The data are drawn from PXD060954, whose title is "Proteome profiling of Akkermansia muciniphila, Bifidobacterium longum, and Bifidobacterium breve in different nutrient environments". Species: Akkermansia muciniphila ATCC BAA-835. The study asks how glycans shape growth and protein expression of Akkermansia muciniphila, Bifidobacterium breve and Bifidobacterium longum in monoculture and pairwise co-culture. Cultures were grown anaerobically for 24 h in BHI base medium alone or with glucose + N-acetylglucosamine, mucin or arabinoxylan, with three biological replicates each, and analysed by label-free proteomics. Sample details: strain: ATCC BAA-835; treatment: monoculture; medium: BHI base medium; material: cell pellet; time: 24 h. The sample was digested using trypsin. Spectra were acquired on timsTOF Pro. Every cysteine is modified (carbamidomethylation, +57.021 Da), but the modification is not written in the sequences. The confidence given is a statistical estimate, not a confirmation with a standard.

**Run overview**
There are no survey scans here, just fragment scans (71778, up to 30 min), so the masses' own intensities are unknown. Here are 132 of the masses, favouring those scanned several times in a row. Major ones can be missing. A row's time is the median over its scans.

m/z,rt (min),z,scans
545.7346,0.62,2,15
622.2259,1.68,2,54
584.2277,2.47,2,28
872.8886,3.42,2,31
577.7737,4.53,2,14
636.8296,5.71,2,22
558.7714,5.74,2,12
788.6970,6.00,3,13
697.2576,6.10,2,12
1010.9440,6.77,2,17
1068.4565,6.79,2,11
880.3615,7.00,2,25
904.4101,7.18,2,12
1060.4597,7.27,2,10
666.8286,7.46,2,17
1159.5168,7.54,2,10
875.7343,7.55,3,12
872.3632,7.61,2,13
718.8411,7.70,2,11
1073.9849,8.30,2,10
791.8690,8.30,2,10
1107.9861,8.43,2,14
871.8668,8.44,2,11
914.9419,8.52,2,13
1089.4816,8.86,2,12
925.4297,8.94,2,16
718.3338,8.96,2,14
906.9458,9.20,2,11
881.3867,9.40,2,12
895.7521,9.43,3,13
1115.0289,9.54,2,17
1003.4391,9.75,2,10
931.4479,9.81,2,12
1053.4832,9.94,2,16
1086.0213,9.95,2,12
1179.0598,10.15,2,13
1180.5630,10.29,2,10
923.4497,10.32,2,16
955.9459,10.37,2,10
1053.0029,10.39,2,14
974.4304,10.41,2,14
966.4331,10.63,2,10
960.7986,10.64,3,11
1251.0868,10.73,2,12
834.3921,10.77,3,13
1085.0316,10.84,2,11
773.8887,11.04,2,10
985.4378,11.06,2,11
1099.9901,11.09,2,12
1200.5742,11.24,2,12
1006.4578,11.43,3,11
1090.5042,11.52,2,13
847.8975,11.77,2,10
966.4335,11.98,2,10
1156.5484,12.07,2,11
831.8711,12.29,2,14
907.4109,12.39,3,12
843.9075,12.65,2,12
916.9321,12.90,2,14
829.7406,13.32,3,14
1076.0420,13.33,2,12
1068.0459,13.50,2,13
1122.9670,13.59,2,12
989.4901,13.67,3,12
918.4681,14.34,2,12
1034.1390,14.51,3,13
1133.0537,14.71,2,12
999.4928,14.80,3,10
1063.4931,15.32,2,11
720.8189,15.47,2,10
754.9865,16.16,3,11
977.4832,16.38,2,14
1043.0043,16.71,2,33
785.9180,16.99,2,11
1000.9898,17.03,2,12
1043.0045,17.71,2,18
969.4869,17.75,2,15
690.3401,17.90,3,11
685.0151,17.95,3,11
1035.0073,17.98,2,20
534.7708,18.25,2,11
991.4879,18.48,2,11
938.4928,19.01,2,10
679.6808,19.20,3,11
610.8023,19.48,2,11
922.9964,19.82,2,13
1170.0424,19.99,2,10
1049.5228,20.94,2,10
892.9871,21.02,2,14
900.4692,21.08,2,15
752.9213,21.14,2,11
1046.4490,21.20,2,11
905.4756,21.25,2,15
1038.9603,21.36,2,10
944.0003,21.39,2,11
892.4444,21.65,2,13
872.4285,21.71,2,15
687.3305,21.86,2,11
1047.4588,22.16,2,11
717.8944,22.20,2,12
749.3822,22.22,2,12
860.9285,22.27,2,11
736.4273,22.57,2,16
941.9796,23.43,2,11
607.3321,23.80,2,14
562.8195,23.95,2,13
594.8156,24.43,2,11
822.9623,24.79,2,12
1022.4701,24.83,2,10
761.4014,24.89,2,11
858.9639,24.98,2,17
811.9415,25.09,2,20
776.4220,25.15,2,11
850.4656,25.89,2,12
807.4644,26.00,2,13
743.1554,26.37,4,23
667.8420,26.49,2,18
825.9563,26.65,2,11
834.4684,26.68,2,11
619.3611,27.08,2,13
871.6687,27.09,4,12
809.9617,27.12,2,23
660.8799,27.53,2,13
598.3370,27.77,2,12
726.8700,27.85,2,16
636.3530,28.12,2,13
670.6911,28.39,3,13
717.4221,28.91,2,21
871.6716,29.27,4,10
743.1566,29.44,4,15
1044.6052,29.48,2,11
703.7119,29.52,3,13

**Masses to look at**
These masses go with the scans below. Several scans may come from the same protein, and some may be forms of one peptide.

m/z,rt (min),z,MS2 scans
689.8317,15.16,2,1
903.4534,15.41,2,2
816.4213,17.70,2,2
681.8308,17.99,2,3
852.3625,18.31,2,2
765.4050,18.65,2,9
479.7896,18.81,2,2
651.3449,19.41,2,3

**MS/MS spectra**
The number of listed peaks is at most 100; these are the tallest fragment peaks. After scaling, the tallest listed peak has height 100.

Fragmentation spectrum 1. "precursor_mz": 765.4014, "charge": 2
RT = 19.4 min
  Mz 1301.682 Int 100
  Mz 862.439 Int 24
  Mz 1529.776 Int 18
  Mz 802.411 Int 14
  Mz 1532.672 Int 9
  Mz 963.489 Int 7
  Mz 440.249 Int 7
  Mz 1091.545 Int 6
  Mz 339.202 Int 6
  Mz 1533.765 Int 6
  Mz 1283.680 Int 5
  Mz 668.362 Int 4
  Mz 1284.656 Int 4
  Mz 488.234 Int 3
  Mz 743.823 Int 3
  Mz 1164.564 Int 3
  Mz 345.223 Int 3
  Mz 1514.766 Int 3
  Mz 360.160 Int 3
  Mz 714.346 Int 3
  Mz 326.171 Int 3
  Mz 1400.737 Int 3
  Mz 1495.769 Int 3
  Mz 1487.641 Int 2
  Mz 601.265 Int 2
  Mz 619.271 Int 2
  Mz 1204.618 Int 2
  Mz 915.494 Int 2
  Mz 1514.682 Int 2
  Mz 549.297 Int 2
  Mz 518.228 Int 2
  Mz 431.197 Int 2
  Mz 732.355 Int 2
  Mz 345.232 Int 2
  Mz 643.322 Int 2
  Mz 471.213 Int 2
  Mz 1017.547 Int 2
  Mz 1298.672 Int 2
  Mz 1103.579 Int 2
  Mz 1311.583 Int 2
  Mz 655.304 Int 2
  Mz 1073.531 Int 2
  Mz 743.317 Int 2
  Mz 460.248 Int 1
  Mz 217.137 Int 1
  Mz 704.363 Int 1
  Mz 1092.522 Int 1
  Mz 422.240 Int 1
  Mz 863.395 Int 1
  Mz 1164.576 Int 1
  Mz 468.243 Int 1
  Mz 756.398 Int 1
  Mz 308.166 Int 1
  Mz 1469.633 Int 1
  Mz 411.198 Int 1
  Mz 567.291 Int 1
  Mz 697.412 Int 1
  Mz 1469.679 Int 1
Peptide: EVPLQTPSFADGLR, 0.99
Assignments: 345.223 [y3 +GLR], 460.248 [y4 +D], 862.439 [y8], 963.489 [y9 +T], 1091.545 [y10 +Q], 1204.618 [y11 +L], 1301.682 [y12 +P], 1400.737 [y13 +V], 326.171 [b3 +EVP], 668.362 [b6 +LQT], 1073.531 [y10-H2O], 1283.680 [y12-H2O], 1284.656 [y12-NH3], 549.297 [b5-H2O], 756.398 [parent-H2O++], 339.202 [int(PLQ)], 440.249 [int(PLQT)]

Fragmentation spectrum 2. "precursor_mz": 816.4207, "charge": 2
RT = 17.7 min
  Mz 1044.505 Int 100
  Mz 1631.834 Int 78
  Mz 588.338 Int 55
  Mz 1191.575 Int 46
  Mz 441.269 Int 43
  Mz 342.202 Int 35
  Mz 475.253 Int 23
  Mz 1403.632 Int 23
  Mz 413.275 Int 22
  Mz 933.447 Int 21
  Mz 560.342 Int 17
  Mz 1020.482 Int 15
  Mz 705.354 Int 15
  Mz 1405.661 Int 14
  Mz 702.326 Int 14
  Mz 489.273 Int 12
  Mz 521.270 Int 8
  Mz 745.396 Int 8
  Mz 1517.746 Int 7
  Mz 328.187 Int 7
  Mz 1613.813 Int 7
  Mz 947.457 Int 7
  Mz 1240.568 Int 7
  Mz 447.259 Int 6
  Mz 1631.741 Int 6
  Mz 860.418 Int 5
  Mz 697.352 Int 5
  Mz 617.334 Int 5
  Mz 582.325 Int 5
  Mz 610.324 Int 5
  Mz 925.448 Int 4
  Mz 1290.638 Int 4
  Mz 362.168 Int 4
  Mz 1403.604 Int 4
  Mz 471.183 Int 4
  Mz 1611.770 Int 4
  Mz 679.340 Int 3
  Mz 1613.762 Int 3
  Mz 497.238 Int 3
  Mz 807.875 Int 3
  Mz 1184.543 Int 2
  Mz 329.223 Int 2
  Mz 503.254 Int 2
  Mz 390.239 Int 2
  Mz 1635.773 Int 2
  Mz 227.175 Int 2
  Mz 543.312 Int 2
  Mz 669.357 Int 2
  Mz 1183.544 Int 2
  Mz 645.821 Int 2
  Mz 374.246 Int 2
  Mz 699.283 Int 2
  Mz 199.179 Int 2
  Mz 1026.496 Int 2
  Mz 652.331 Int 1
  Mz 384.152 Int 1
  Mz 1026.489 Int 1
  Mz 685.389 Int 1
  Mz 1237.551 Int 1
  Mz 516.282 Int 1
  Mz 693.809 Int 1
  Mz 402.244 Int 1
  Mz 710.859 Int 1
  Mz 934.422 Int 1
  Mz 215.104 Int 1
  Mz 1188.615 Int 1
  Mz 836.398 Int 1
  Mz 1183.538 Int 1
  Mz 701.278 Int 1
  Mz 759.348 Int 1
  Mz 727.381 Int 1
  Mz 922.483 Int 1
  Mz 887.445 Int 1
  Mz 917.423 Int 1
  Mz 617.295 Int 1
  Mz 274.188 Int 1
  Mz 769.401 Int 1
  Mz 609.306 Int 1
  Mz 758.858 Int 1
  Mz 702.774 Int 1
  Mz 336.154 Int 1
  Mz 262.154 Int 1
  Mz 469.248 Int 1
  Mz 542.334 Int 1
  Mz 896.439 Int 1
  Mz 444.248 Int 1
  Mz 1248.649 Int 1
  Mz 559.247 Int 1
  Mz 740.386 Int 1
Peptide: IIDVFPSDQQSQVR, 0.99
Assignments: 274.188 [y2 +VR], 402.244 [y3 +Q], 489.273 [y4 +S], 617.334 [y5 +Q], 745.396 [y6 +Q], 860.418 [y7 +D], 947.457 [y8 +S], 1044.505 [y9 +P], 1191.575 [y10 +F], 1290.638 [y11 +V], 645.821 [y11++], 1405.661 [y12 +D], 227.175 [b2 +II], 342.202 [b3 +D], 441.269 [b4 +V], 588.338 [b5 +F], 685.389 [b6 +P], 887.445 [b8 +SD], 727.381 [y6-H2O], 1026.496 [y9-H2O], 199.179 [a2], 413.275 [a4], 560.342 [a5], 1631.834 [parent], 215.104 [int(DV)], 328.187 [int(IDV)], 362.168 [int(DVF)], 475.253 [int(IDVF)]
Apparently also in the isolation window: ILYGYSPMPSPYNK, charge 2, m/z 815.40; its peaks: 390.239 [b3], 447.259 [b4], 521.270 [y4], 610.324 [b5], 697.352 [b6], 705.354 [y6], 836.398 [y7], 925.448 [b8], 933.447 [y8], 1020.482 [y9], 1183.538 [y10], 1240.568 [y11], 1403.632 [y12]

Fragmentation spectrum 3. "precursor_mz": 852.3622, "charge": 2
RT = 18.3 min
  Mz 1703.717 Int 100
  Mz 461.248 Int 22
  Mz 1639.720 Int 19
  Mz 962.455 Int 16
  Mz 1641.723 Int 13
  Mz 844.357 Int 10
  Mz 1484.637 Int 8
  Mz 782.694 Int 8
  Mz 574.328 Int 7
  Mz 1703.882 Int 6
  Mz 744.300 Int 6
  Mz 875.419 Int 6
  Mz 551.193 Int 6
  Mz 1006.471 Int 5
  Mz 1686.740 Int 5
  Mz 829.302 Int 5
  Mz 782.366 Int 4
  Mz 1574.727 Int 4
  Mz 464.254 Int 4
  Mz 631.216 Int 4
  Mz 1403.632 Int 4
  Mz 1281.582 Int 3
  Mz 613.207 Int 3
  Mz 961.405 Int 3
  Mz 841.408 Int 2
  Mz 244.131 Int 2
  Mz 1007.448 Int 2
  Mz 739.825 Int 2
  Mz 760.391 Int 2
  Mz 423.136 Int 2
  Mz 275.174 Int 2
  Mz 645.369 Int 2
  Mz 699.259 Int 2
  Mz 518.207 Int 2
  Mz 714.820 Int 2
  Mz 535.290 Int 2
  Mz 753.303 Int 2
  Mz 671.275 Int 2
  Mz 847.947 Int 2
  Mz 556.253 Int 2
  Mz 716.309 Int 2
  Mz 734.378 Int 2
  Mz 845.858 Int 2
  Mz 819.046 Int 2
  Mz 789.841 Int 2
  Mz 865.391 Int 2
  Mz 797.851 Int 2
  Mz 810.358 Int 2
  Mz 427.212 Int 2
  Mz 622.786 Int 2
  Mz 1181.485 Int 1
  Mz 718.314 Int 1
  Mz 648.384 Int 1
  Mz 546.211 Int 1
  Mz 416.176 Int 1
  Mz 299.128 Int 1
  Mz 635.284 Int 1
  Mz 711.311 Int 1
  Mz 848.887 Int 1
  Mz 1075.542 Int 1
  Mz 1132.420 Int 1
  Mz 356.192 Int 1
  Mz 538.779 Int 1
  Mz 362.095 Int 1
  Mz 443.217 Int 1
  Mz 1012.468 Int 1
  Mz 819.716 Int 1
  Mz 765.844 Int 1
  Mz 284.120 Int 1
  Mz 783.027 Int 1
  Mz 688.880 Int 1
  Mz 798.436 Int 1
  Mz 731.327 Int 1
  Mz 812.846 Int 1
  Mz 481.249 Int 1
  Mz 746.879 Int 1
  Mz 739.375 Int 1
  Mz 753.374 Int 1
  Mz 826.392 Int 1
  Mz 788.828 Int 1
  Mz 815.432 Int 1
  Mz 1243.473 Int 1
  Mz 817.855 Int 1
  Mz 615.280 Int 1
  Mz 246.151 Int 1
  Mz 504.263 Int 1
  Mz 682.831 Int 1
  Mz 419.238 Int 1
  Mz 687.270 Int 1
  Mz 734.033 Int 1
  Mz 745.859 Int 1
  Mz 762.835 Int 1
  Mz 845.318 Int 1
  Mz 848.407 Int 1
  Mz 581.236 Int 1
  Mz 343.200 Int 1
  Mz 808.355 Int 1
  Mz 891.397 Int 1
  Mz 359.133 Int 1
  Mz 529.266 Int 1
Peptide: SM(+15.99)GMQFMDDAIWQK, 0.55; alternatively AMGM(+31.99)QFMDDAIWQK, 0.30; alternatively AM(+31.99)GMQFMDDAIWQK, 0.05
Assignments under the best match: 275.174 [y2 +QK], 461.248 [y3 +W], 574.328 [y4 +I], 645.369 [y5 +A], 760.391 [y6 +D], 875.419 [y7 +D], 1006.471 [y8 +M], 1281.582 [y10 +QF], 423.136 [b4], 551.193 [b5 +Q], 829.302 [b7 +FM], 1243.473 [b11], 1703.717 [parent]

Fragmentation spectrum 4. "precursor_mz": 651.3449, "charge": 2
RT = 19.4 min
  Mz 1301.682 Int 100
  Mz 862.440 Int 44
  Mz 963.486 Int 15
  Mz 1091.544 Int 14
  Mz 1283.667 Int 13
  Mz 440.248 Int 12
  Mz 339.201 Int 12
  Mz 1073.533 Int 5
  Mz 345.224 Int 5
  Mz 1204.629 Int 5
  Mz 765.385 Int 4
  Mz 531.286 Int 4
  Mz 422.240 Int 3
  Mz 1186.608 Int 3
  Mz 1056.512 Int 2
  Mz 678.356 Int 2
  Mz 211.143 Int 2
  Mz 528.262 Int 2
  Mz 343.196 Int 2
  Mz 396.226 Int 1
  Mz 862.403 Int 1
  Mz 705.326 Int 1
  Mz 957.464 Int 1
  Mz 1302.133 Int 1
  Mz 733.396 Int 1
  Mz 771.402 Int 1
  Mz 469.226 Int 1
Relative to scan 1, this peptide measures about 228.11 Da lighter. The peaks in common include scan 1's y3, y8, y9, y10 and y11. Moved by the same mass: scan 1's b6 to 440.248 (b4 here).
Peptide: PLQTPSFADGLR, 0.99
Assignments: 345.224 [y3 +GLR], 531.286 [y5 +AD], 678.356 [y6 +F], 765.385 [y7 +S], 862.440 [y8 +P], 963.486 [y9 +T], 1091.544 [y10 +Q], 1204.629 [y11 +L], 211.143 [b2 +PL], 339.201 [b3 +Q], 440.248 [b4 +T], 771.402 [b7 +PSF], 957.464 [b9 +AD], 1073.533 [y10-H2O], 1186.608 [y11-H2O], 422.240 [b4-H2O], 1301.682 [parent], 343.196 [int(LQT)]

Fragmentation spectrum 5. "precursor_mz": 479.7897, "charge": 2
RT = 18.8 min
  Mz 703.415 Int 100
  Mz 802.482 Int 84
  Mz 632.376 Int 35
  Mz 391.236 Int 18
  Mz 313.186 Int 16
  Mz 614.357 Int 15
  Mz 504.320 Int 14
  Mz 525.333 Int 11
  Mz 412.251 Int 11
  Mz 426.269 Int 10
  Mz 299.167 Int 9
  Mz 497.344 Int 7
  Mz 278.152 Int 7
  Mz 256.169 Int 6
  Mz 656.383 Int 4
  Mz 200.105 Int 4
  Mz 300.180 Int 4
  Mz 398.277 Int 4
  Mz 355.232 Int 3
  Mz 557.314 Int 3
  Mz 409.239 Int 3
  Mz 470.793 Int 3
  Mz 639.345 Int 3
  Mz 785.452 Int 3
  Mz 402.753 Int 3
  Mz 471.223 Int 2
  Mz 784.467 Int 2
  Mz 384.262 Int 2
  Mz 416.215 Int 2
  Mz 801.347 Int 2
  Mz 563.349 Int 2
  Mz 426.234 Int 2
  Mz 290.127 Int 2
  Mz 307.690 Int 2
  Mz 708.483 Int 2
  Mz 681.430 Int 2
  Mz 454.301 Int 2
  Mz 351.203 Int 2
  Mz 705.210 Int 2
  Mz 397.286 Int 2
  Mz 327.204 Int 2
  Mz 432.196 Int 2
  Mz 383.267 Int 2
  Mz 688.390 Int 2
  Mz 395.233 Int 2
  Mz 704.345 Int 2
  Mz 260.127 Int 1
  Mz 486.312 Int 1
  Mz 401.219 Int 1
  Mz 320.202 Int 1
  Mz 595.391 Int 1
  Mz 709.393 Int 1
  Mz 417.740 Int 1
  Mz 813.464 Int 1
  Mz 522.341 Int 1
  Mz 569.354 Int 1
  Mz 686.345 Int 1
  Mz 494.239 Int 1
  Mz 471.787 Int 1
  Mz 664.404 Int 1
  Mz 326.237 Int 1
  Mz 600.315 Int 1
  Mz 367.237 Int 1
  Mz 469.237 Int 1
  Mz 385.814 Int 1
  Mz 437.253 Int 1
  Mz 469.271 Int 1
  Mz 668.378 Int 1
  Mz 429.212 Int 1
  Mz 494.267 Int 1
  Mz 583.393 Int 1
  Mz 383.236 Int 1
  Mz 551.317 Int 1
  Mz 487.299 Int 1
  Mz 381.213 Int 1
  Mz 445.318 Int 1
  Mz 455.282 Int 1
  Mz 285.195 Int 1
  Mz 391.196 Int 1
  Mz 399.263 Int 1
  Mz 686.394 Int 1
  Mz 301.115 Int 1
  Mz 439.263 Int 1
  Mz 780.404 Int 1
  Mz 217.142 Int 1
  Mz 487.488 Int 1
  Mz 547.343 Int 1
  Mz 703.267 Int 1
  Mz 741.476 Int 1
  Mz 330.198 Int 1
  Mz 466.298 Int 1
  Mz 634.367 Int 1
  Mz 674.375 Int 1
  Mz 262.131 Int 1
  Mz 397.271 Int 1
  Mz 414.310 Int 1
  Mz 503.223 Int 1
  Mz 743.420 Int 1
Peptide: GVVAQLLMK, 0.99
Assignments: 278.152 [y2 +MK], 391.236 [y3 +L], 504.320 [y4 +L], 632.376 [y5 +Q], 703.415 [y6 +A], 802.482 [y7 +V], 327.204 [b4], 681.430 [b7 +QLL], 486.312 [y4-H2O], 686.394 [y6-NH3], 785.452 [y7-NH3], 437.253 [b5-H2O], 551.317 [b6-NH3], 664.404 [b7-NH3], 313.186 [int(AQL)], 355.232 [int(QLL)], 412.251 [int(VAQL)], 426.269 [int(AQLL)]

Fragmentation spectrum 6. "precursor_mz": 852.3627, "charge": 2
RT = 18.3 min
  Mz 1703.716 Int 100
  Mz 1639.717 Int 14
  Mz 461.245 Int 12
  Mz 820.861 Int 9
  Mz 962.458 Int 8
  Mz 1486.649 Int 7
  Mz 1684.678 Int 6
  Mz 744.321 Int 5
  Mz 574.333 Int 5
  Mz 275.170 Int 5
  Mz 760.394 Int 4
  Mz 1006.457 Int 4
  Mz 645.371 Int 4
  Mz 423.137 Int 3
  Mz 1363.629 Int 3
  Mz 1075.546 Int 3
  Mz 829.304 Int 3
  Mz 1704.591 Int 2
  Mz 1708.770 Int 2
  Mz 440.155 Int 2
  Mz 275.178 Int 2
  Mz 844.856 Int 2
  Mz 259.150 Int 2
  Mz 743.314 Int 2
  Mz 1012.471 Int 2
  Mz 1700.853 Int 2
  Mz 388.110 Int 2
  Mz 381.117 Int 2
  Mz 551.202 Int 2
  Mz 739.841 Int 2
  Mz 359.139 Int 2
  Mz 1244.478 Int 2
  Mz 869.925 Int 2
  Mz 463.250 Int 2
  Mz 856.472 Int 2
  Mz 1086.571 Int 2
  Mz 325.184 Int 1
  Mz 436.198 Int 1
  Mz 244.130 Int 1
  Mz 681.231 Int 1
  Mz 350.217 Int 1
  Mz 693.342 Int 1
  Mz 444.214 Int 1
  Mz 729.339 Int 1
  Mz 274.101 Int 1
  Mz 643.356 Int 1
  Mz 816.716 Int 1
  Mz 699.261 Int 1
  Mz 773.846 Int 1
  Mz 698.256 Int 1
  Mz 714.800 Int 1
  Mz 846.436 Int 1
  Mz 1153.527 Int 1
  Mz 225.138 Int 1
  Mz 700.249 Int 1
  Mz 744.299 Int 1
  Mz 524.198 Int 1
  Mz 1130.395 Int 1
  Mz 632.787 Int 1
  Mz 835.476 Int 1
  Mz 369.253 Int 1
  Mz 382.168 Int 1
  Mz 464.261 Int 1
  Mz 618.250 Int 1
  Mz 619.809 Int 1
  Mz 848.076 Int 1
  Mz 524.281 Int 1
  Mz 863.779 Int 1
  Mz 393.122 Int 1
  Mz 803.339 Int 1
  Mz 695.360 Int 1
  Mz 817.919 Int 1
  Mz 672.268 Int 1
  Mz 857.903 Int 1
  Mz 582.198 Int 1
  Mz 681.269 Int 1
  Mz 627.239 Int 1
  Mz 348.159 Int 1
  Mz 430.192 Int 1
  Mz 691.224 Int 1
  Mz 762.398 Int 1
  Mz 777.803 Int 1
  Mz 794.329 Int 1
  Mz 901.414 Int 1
Peptide: AMGM(+31.99)QFMDDAIWQK, 0.40; alternatively SM(+15.99)GMQFMDDAIWQK, 0.40; alternatively AM(+31.99)GMQFMDDAIWQK, 0.05
Assignments under the best match: 275.170 [y2 +QK], 461.245 [y3 +W], 574.333 [y4 +I], 645.371 [y5 +A], 760.394 [y6 +D], 1006.457 [y8 +MD], 1153.527 [y9 +F], 423.137 [b4], 551.202 [b5 +Q], 698.256 [b6 +F], 829.304 [b7 +M], 1130.395 [b10 +DDA], 632.787 [y10-NH3++], 681.231 [b6-NH3], 1703.716 [parent]

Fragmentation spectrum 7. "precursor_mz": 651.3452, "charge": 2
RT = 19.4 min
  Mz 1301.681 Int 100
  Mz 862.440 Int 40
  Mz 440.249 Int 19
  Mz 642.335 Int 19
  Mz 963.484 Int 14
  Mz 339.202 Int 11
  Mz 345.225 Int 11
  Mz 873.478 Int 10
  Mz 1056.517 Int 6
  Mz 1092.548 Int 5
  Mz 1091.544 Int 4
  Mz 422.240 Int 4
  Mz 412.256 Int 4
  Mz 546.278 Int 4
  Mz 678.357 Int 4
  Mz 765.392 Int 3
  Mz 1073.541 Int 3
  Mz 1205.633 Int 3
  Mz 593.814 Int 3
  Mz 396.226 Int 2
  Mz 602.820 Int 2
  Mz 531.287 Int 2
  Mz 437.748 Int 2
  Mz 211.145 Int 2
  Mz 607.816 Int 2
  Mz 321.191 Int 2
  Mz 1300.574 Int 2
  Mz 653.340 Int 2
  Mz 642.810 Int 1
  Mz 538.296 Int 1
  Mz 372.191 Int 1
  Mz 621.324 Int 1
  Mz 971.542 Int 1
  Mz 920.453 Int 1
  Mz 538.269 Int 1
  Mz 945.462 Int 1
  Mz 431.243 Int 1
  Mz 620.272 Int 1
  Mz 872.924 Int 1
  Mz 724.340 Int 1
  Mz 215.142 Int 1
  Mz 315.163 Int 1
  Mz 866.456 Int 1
Same precursor as scan 4 and at about the same time. The peaks in common include scan 4's b4, y3, y5, y6, y7, y8, y9 and y10.
Peptide: PLQTPSFADGLR, 0.99
Assignments: 345.225 [y3 +GLR], 531.287 [y5 +AD], 678.357 [y6 +F], 765.392 [y7 +S], 862.440 [y8 +P], 963.484 [y9 +T], 1091.544 [y10 +Q], 546.278 [y10++], 602.820 [y11++ +L], 211.145 [b2 +PL], 339.202 [b3 +Q], 440.249 [b4 +T], 1073.541 [y10-H2O], 593.814 [y11-H2O++], 321.191 [b3-H2O], 422.240 [b4-H2O], 412.256 [a4], 642.335 [parent-H2O++], 1301.681 [parent], 1092.548 [y10 isotope]

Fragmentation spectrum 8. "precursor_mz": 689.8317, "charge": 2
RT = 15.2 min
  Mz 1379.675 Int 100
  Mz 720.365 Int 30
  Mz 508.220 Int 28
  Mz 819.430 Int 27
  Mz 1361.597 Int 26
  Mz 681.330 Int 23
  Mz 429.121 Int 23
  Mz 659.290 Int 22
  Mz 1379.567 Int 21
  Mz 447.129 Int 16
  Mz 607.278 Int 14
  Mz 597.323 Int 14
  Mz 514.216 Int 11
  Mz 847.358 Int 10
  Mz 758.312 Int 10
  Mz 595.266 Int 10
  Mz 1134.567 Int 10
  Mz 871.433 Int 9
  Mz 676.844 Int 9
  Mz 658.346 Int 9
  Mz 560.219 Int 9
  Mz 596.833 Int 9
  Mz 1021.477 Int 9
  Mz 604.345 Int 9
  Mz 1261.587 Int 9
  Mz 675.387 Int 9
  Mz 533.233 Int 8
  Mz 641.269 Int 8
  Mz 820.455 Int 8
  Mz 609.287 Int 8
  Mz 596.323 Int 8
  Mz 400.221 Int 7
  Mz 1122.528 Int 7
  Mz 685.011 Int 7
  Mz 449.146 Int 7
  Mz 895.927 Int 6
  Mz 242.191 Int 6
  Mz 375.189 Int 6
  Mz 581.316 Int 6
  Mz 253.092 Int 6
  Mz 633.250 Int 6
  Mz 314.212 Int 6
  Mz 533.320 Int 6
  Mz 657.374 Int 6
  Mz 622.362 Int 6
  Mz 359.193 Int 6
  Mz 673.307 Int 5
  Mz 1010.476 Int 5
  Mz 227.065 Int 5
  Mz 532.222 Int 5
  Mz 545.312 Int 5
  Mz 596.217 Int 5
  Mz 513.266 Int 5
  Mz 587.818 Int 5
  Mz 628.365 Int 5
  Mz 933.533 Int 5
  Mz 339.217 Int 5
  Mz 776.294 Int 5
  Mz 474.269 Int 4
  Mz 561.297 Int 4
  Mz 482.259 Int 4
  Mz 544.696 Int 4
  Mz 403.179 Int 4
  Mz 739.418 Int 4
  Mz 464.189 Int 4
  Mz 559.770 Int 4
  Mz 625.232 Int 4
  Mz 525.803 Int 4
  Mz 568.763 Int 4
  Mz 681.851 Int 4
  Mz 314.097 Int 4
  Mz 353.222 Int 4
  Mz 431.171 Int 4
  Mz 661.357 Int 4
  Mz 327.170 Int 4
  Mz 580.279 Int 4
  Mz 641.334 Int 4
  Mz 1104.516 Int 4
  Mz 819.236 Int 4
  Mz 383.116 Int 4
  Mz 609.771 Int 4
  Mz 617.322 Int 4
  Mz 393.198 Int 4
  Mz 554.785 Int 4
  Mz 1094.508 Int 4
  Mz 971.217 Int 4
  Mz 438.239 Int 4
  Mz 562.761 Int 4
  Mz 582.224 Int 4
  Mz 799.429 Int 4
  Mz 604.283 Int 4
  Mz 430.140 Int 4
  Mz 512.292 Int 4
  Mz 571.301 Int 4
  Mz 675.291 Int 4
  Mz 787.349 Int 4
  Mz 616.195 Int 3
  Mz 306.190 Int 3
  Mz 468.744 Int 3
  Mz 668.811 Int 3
Peptide: EDSDIVLVGEM(+15.99)R, 0.90
Assignments: 508.220 [y4], 607.278 [y5 +V], 720.365 [y6 +L], 819.430 [y7 +V], 1134.567 [y10 +SDI], 447.129 [b4], 560.219 [b5 +I], 659.290 [b6 +V], 871.433 [b8 +LV], 227.065 [b2-H2O], 314.097 [b3-H2O], 429.121 [b4-H2O], 641.269 [b6-H2O], 532.222 [a5], 681.330 [parent-NH3++], 431.171 [int(DSDI)]

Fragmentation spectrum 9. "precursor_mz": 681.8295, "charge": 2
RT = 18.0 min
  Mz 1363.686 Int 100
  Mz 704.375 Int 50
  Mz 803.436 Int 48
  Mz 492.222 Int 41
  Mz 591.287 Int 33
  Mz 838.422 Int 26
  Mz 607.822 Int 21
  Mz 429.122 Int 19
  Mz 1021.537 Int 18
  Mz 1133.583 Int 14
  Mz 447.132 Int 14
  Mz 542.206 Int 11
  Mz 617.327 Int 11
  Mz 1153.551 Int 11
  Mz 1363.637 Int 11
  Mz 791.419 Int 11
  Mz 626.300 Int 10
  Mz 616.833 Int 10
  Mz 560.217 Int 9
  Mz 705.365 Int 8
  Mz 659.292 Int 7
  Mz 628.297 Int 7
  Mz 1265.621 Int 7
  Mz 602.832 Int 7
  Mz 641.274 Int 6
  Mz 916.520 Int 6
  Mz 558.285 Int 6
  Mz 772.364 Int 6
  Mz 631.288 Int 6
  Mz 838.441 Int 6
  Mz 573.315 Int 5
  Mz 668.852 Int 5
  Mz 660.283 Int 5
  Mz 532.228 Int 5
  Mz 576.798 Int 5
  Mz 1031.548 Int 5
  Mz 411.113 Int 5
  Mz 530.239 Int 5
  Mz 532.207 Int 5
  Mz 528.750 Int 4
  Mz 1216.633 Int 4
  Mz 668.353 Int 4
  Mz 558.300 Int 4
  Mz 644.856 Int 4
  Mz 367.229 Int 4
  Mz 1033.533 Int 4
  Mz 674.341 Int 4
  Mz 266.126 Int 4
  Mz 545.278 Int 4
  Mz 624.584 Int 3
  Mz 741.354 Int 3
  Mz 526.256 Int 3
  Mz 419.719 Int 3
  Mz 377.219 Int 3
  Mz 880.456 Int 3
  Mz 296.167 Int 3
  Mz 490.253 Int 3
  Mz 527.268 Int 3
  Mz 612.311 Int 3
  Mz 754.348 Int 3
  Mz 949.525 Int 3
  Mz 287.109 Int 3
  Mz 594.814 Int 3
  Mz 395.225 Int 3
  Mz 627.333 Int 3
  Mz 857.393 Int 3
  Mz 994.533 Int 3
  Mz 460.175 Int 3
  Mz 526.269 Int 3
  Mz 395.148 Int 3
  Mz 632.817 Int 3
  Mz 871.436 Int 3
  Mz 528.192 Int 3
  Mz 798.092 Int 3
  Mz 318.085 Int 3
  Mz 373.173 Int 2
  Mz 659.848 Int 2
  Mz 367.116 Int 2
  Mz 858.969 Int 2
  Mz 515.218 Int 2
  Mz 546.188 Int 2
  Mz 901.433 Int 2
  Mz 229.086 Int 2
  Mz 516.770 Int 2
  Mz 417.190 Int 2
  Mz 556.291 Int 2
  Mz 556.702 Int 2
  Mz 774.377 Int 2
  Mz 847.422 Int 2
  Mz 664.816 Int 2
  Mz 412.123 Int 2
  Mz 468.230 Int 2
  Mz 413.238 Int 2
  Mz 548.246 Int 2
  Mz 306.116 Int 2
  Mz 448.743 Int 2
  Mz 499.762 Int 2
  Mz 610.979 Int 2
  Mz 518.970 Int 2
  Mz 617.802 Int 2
Against scan 8, this peptide measures about 16.00 Da lighter. Recurring here: that scan's b4, b5, b6 and b8. Moved by the same mass: that scan's y4 to 492.222, y5 to 591.287, y6 to 704.375, y7 to 803.436.
Peptide: EDSDIVLVGEMR, 0.99
Assignments: 492.222 [y4], 591.287 [y5 +V], 704.375 [y6 +L], 803.436 [y7 +V], 916.520 [y8 +I], 1031.548 [y9 +D], 447.132 [b4], 560.217 [b5 +I], 659.292 [b6 +V], 772.364 [b7 +L], 871.436 [b8 +V], 417.190 [y3-H2O], 429.122 [b4-H2O], 542.206 [b5-H2O], 641.274 [b6-H2O], 754.348 [b7-H2O], 631.288 [a6]

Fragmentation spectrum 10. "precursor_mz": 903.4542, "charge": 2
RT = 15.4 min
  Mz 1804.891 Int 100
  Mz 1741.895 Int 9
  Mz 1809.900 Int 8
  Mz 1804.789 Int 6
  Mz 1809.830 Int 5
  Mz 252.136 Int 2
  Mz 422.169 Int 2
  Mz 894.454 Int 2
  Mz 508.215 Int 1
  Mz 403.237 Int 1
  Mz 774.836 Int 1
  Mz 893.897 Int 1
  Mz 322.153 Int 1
Peptide: ASLREDSDIVLVGEM(+15.99)R, 0.60
Assignments: 322.153 [y2 +M(+15.99)R], 508.215 [y4 +GE], 894.454 [parent-H2O++]

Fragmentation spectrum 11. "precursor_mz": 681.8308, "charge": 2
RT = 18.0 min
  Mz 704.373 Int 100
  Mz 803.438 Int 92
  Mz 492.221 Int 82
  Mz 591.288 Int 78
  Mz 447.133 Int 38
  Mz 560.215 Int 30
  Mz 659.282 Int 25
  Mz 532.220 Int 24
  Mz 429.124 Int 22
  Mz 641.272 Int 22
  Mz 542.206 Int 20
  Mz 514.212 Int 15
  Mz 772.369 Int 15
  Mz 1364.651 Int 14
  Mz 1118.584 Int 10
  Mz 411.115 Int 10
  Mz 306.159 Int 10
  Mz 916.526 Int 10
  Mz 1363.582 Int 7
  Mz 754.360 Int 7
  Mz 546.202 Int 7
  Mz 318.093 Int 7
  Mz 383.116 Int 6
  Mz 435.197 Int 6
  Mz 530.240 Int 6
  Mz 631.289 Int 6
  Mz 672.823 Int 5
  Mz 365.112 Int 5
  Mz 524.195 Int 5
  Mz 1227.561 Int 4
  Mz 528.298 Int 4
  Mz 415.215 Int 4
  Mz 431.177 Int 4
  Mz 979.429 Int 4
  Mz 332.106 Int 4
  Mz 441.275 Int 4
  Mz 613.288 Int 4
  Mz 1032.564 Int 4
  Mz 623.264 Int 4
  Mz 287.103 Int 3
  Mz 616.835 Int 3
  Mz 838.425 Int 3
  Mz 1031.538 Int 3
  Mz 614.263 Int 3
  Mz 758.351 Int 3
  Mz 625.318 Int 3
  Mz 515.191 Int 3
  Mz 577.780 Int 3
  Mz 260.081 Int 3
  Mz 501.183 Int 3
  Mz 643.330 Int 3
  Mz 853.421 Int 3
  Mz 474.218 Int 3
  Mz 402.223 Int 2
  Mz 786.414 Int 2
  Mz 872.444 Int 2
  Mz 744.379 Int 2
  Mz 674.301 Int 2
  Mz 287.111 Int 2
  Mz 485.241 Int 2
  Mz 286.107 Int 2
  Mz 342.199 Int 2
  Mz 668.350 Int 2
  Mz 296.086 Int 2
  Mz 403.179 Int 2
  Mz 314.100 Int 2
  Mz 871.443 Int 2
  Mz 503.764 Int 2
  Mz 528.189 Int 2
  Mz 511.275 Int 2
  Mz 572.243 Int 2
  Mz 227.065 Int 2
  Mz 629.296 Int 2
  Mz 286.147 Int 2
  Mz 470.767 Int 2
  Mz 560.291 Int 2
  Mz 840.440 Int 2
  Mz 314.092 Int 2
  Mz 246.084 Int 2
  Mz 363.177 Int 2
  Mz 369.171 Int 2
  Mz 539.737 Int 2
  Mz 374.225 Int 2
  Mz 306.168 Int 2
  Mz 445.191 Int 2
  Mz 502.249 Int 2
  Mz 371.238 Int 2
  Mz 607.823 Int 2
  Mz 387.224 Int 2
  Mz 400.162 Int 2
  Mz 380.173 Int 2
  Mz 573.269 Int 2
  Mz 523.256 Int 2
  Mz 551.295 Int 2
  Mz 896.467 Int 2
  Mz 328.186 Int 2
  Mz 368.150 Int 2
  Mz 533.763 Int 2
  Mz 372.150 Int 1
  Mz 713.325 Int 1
The same precursor as scan 9 and at about the same time. Shared peaks include that scan's b7, b8, y4, y5, y6, y7, y8 and y9.
Peptide: EDSDIVLVGEMR, 0.99
Assignments: 306.159 [y2 +MR], 435.197 [y3 +E], 492.221 [y4 +G], 591.288 [y5 +V], 704.373 [y6 +L], 803.438 [y7 +V], 402.223 [y7++], 916.526 [y8 +I], 1031.538 [y9 +D], 1118.584 [y10 +S], 332.106 [b3 +EDS], 447.133 [b4 +D], 560.215 [b5 +I], 659.282 [b6 +V], 772.369 [b7 +L], 871.443 [b8 +V], 786.414 [y7-NH3], 227.065 [b2-H2O], 314.100 [b3-H2O], 429.124 [b4-H2O], 542.206 [b5-H2O], 641.272 [b6-H2O], 754.360 [b7-H2O], 853.421 [b8-H2O], 532.220 [a5], 631.289 [a6], 672.823 [parent-H2O++], 318.093 [int(DSD)], 328.186 [int(DIV)], 415.215 [int(SDIV)], 431.177 [int(DSDI)]

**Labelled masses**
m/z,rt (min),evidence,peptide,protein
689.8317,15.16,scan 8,EDSDIVLVGEM(+15.99)R,Twitching motility protein (B2ULW6)
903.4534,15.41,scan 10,ASLREDSDIVLVGEM(+15.99)R (uncertain),"Twitching motility protein (B2ULW6), if the peptide is right"
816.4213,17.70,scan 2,IIDVFPSDQQSQVR,Twitching motility protein (B2ULW6)
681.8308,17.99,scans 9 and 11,EDSDIVLVGEMR,Twitching motility protein (B2ULW6)
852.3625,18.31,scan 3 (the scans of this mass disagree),SM(+15.99)GMQFMDDAIWQK (uncertain),-
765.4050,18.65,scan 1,EVPLQTPSFADGLR,Twitching motility protein (B2ULW6)
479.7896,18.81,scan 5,GVVAQLLMK,Twitching motility protein (B2ULW6)
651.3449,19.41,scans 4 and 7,PLQTPSFADGLR,Twitching motility protein (B2ULW6)

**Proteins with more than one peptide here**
- Scans 1, 2, 4, 5, 7, 8, 9 and 11: 5 peptides of Twitching motility protein (Amuc_0166, B2ULW6). These scans cover residues 178-191, 196-207, 241-254 and 263-271 of its 364 residues. Scans 6 and 10 may belong here too.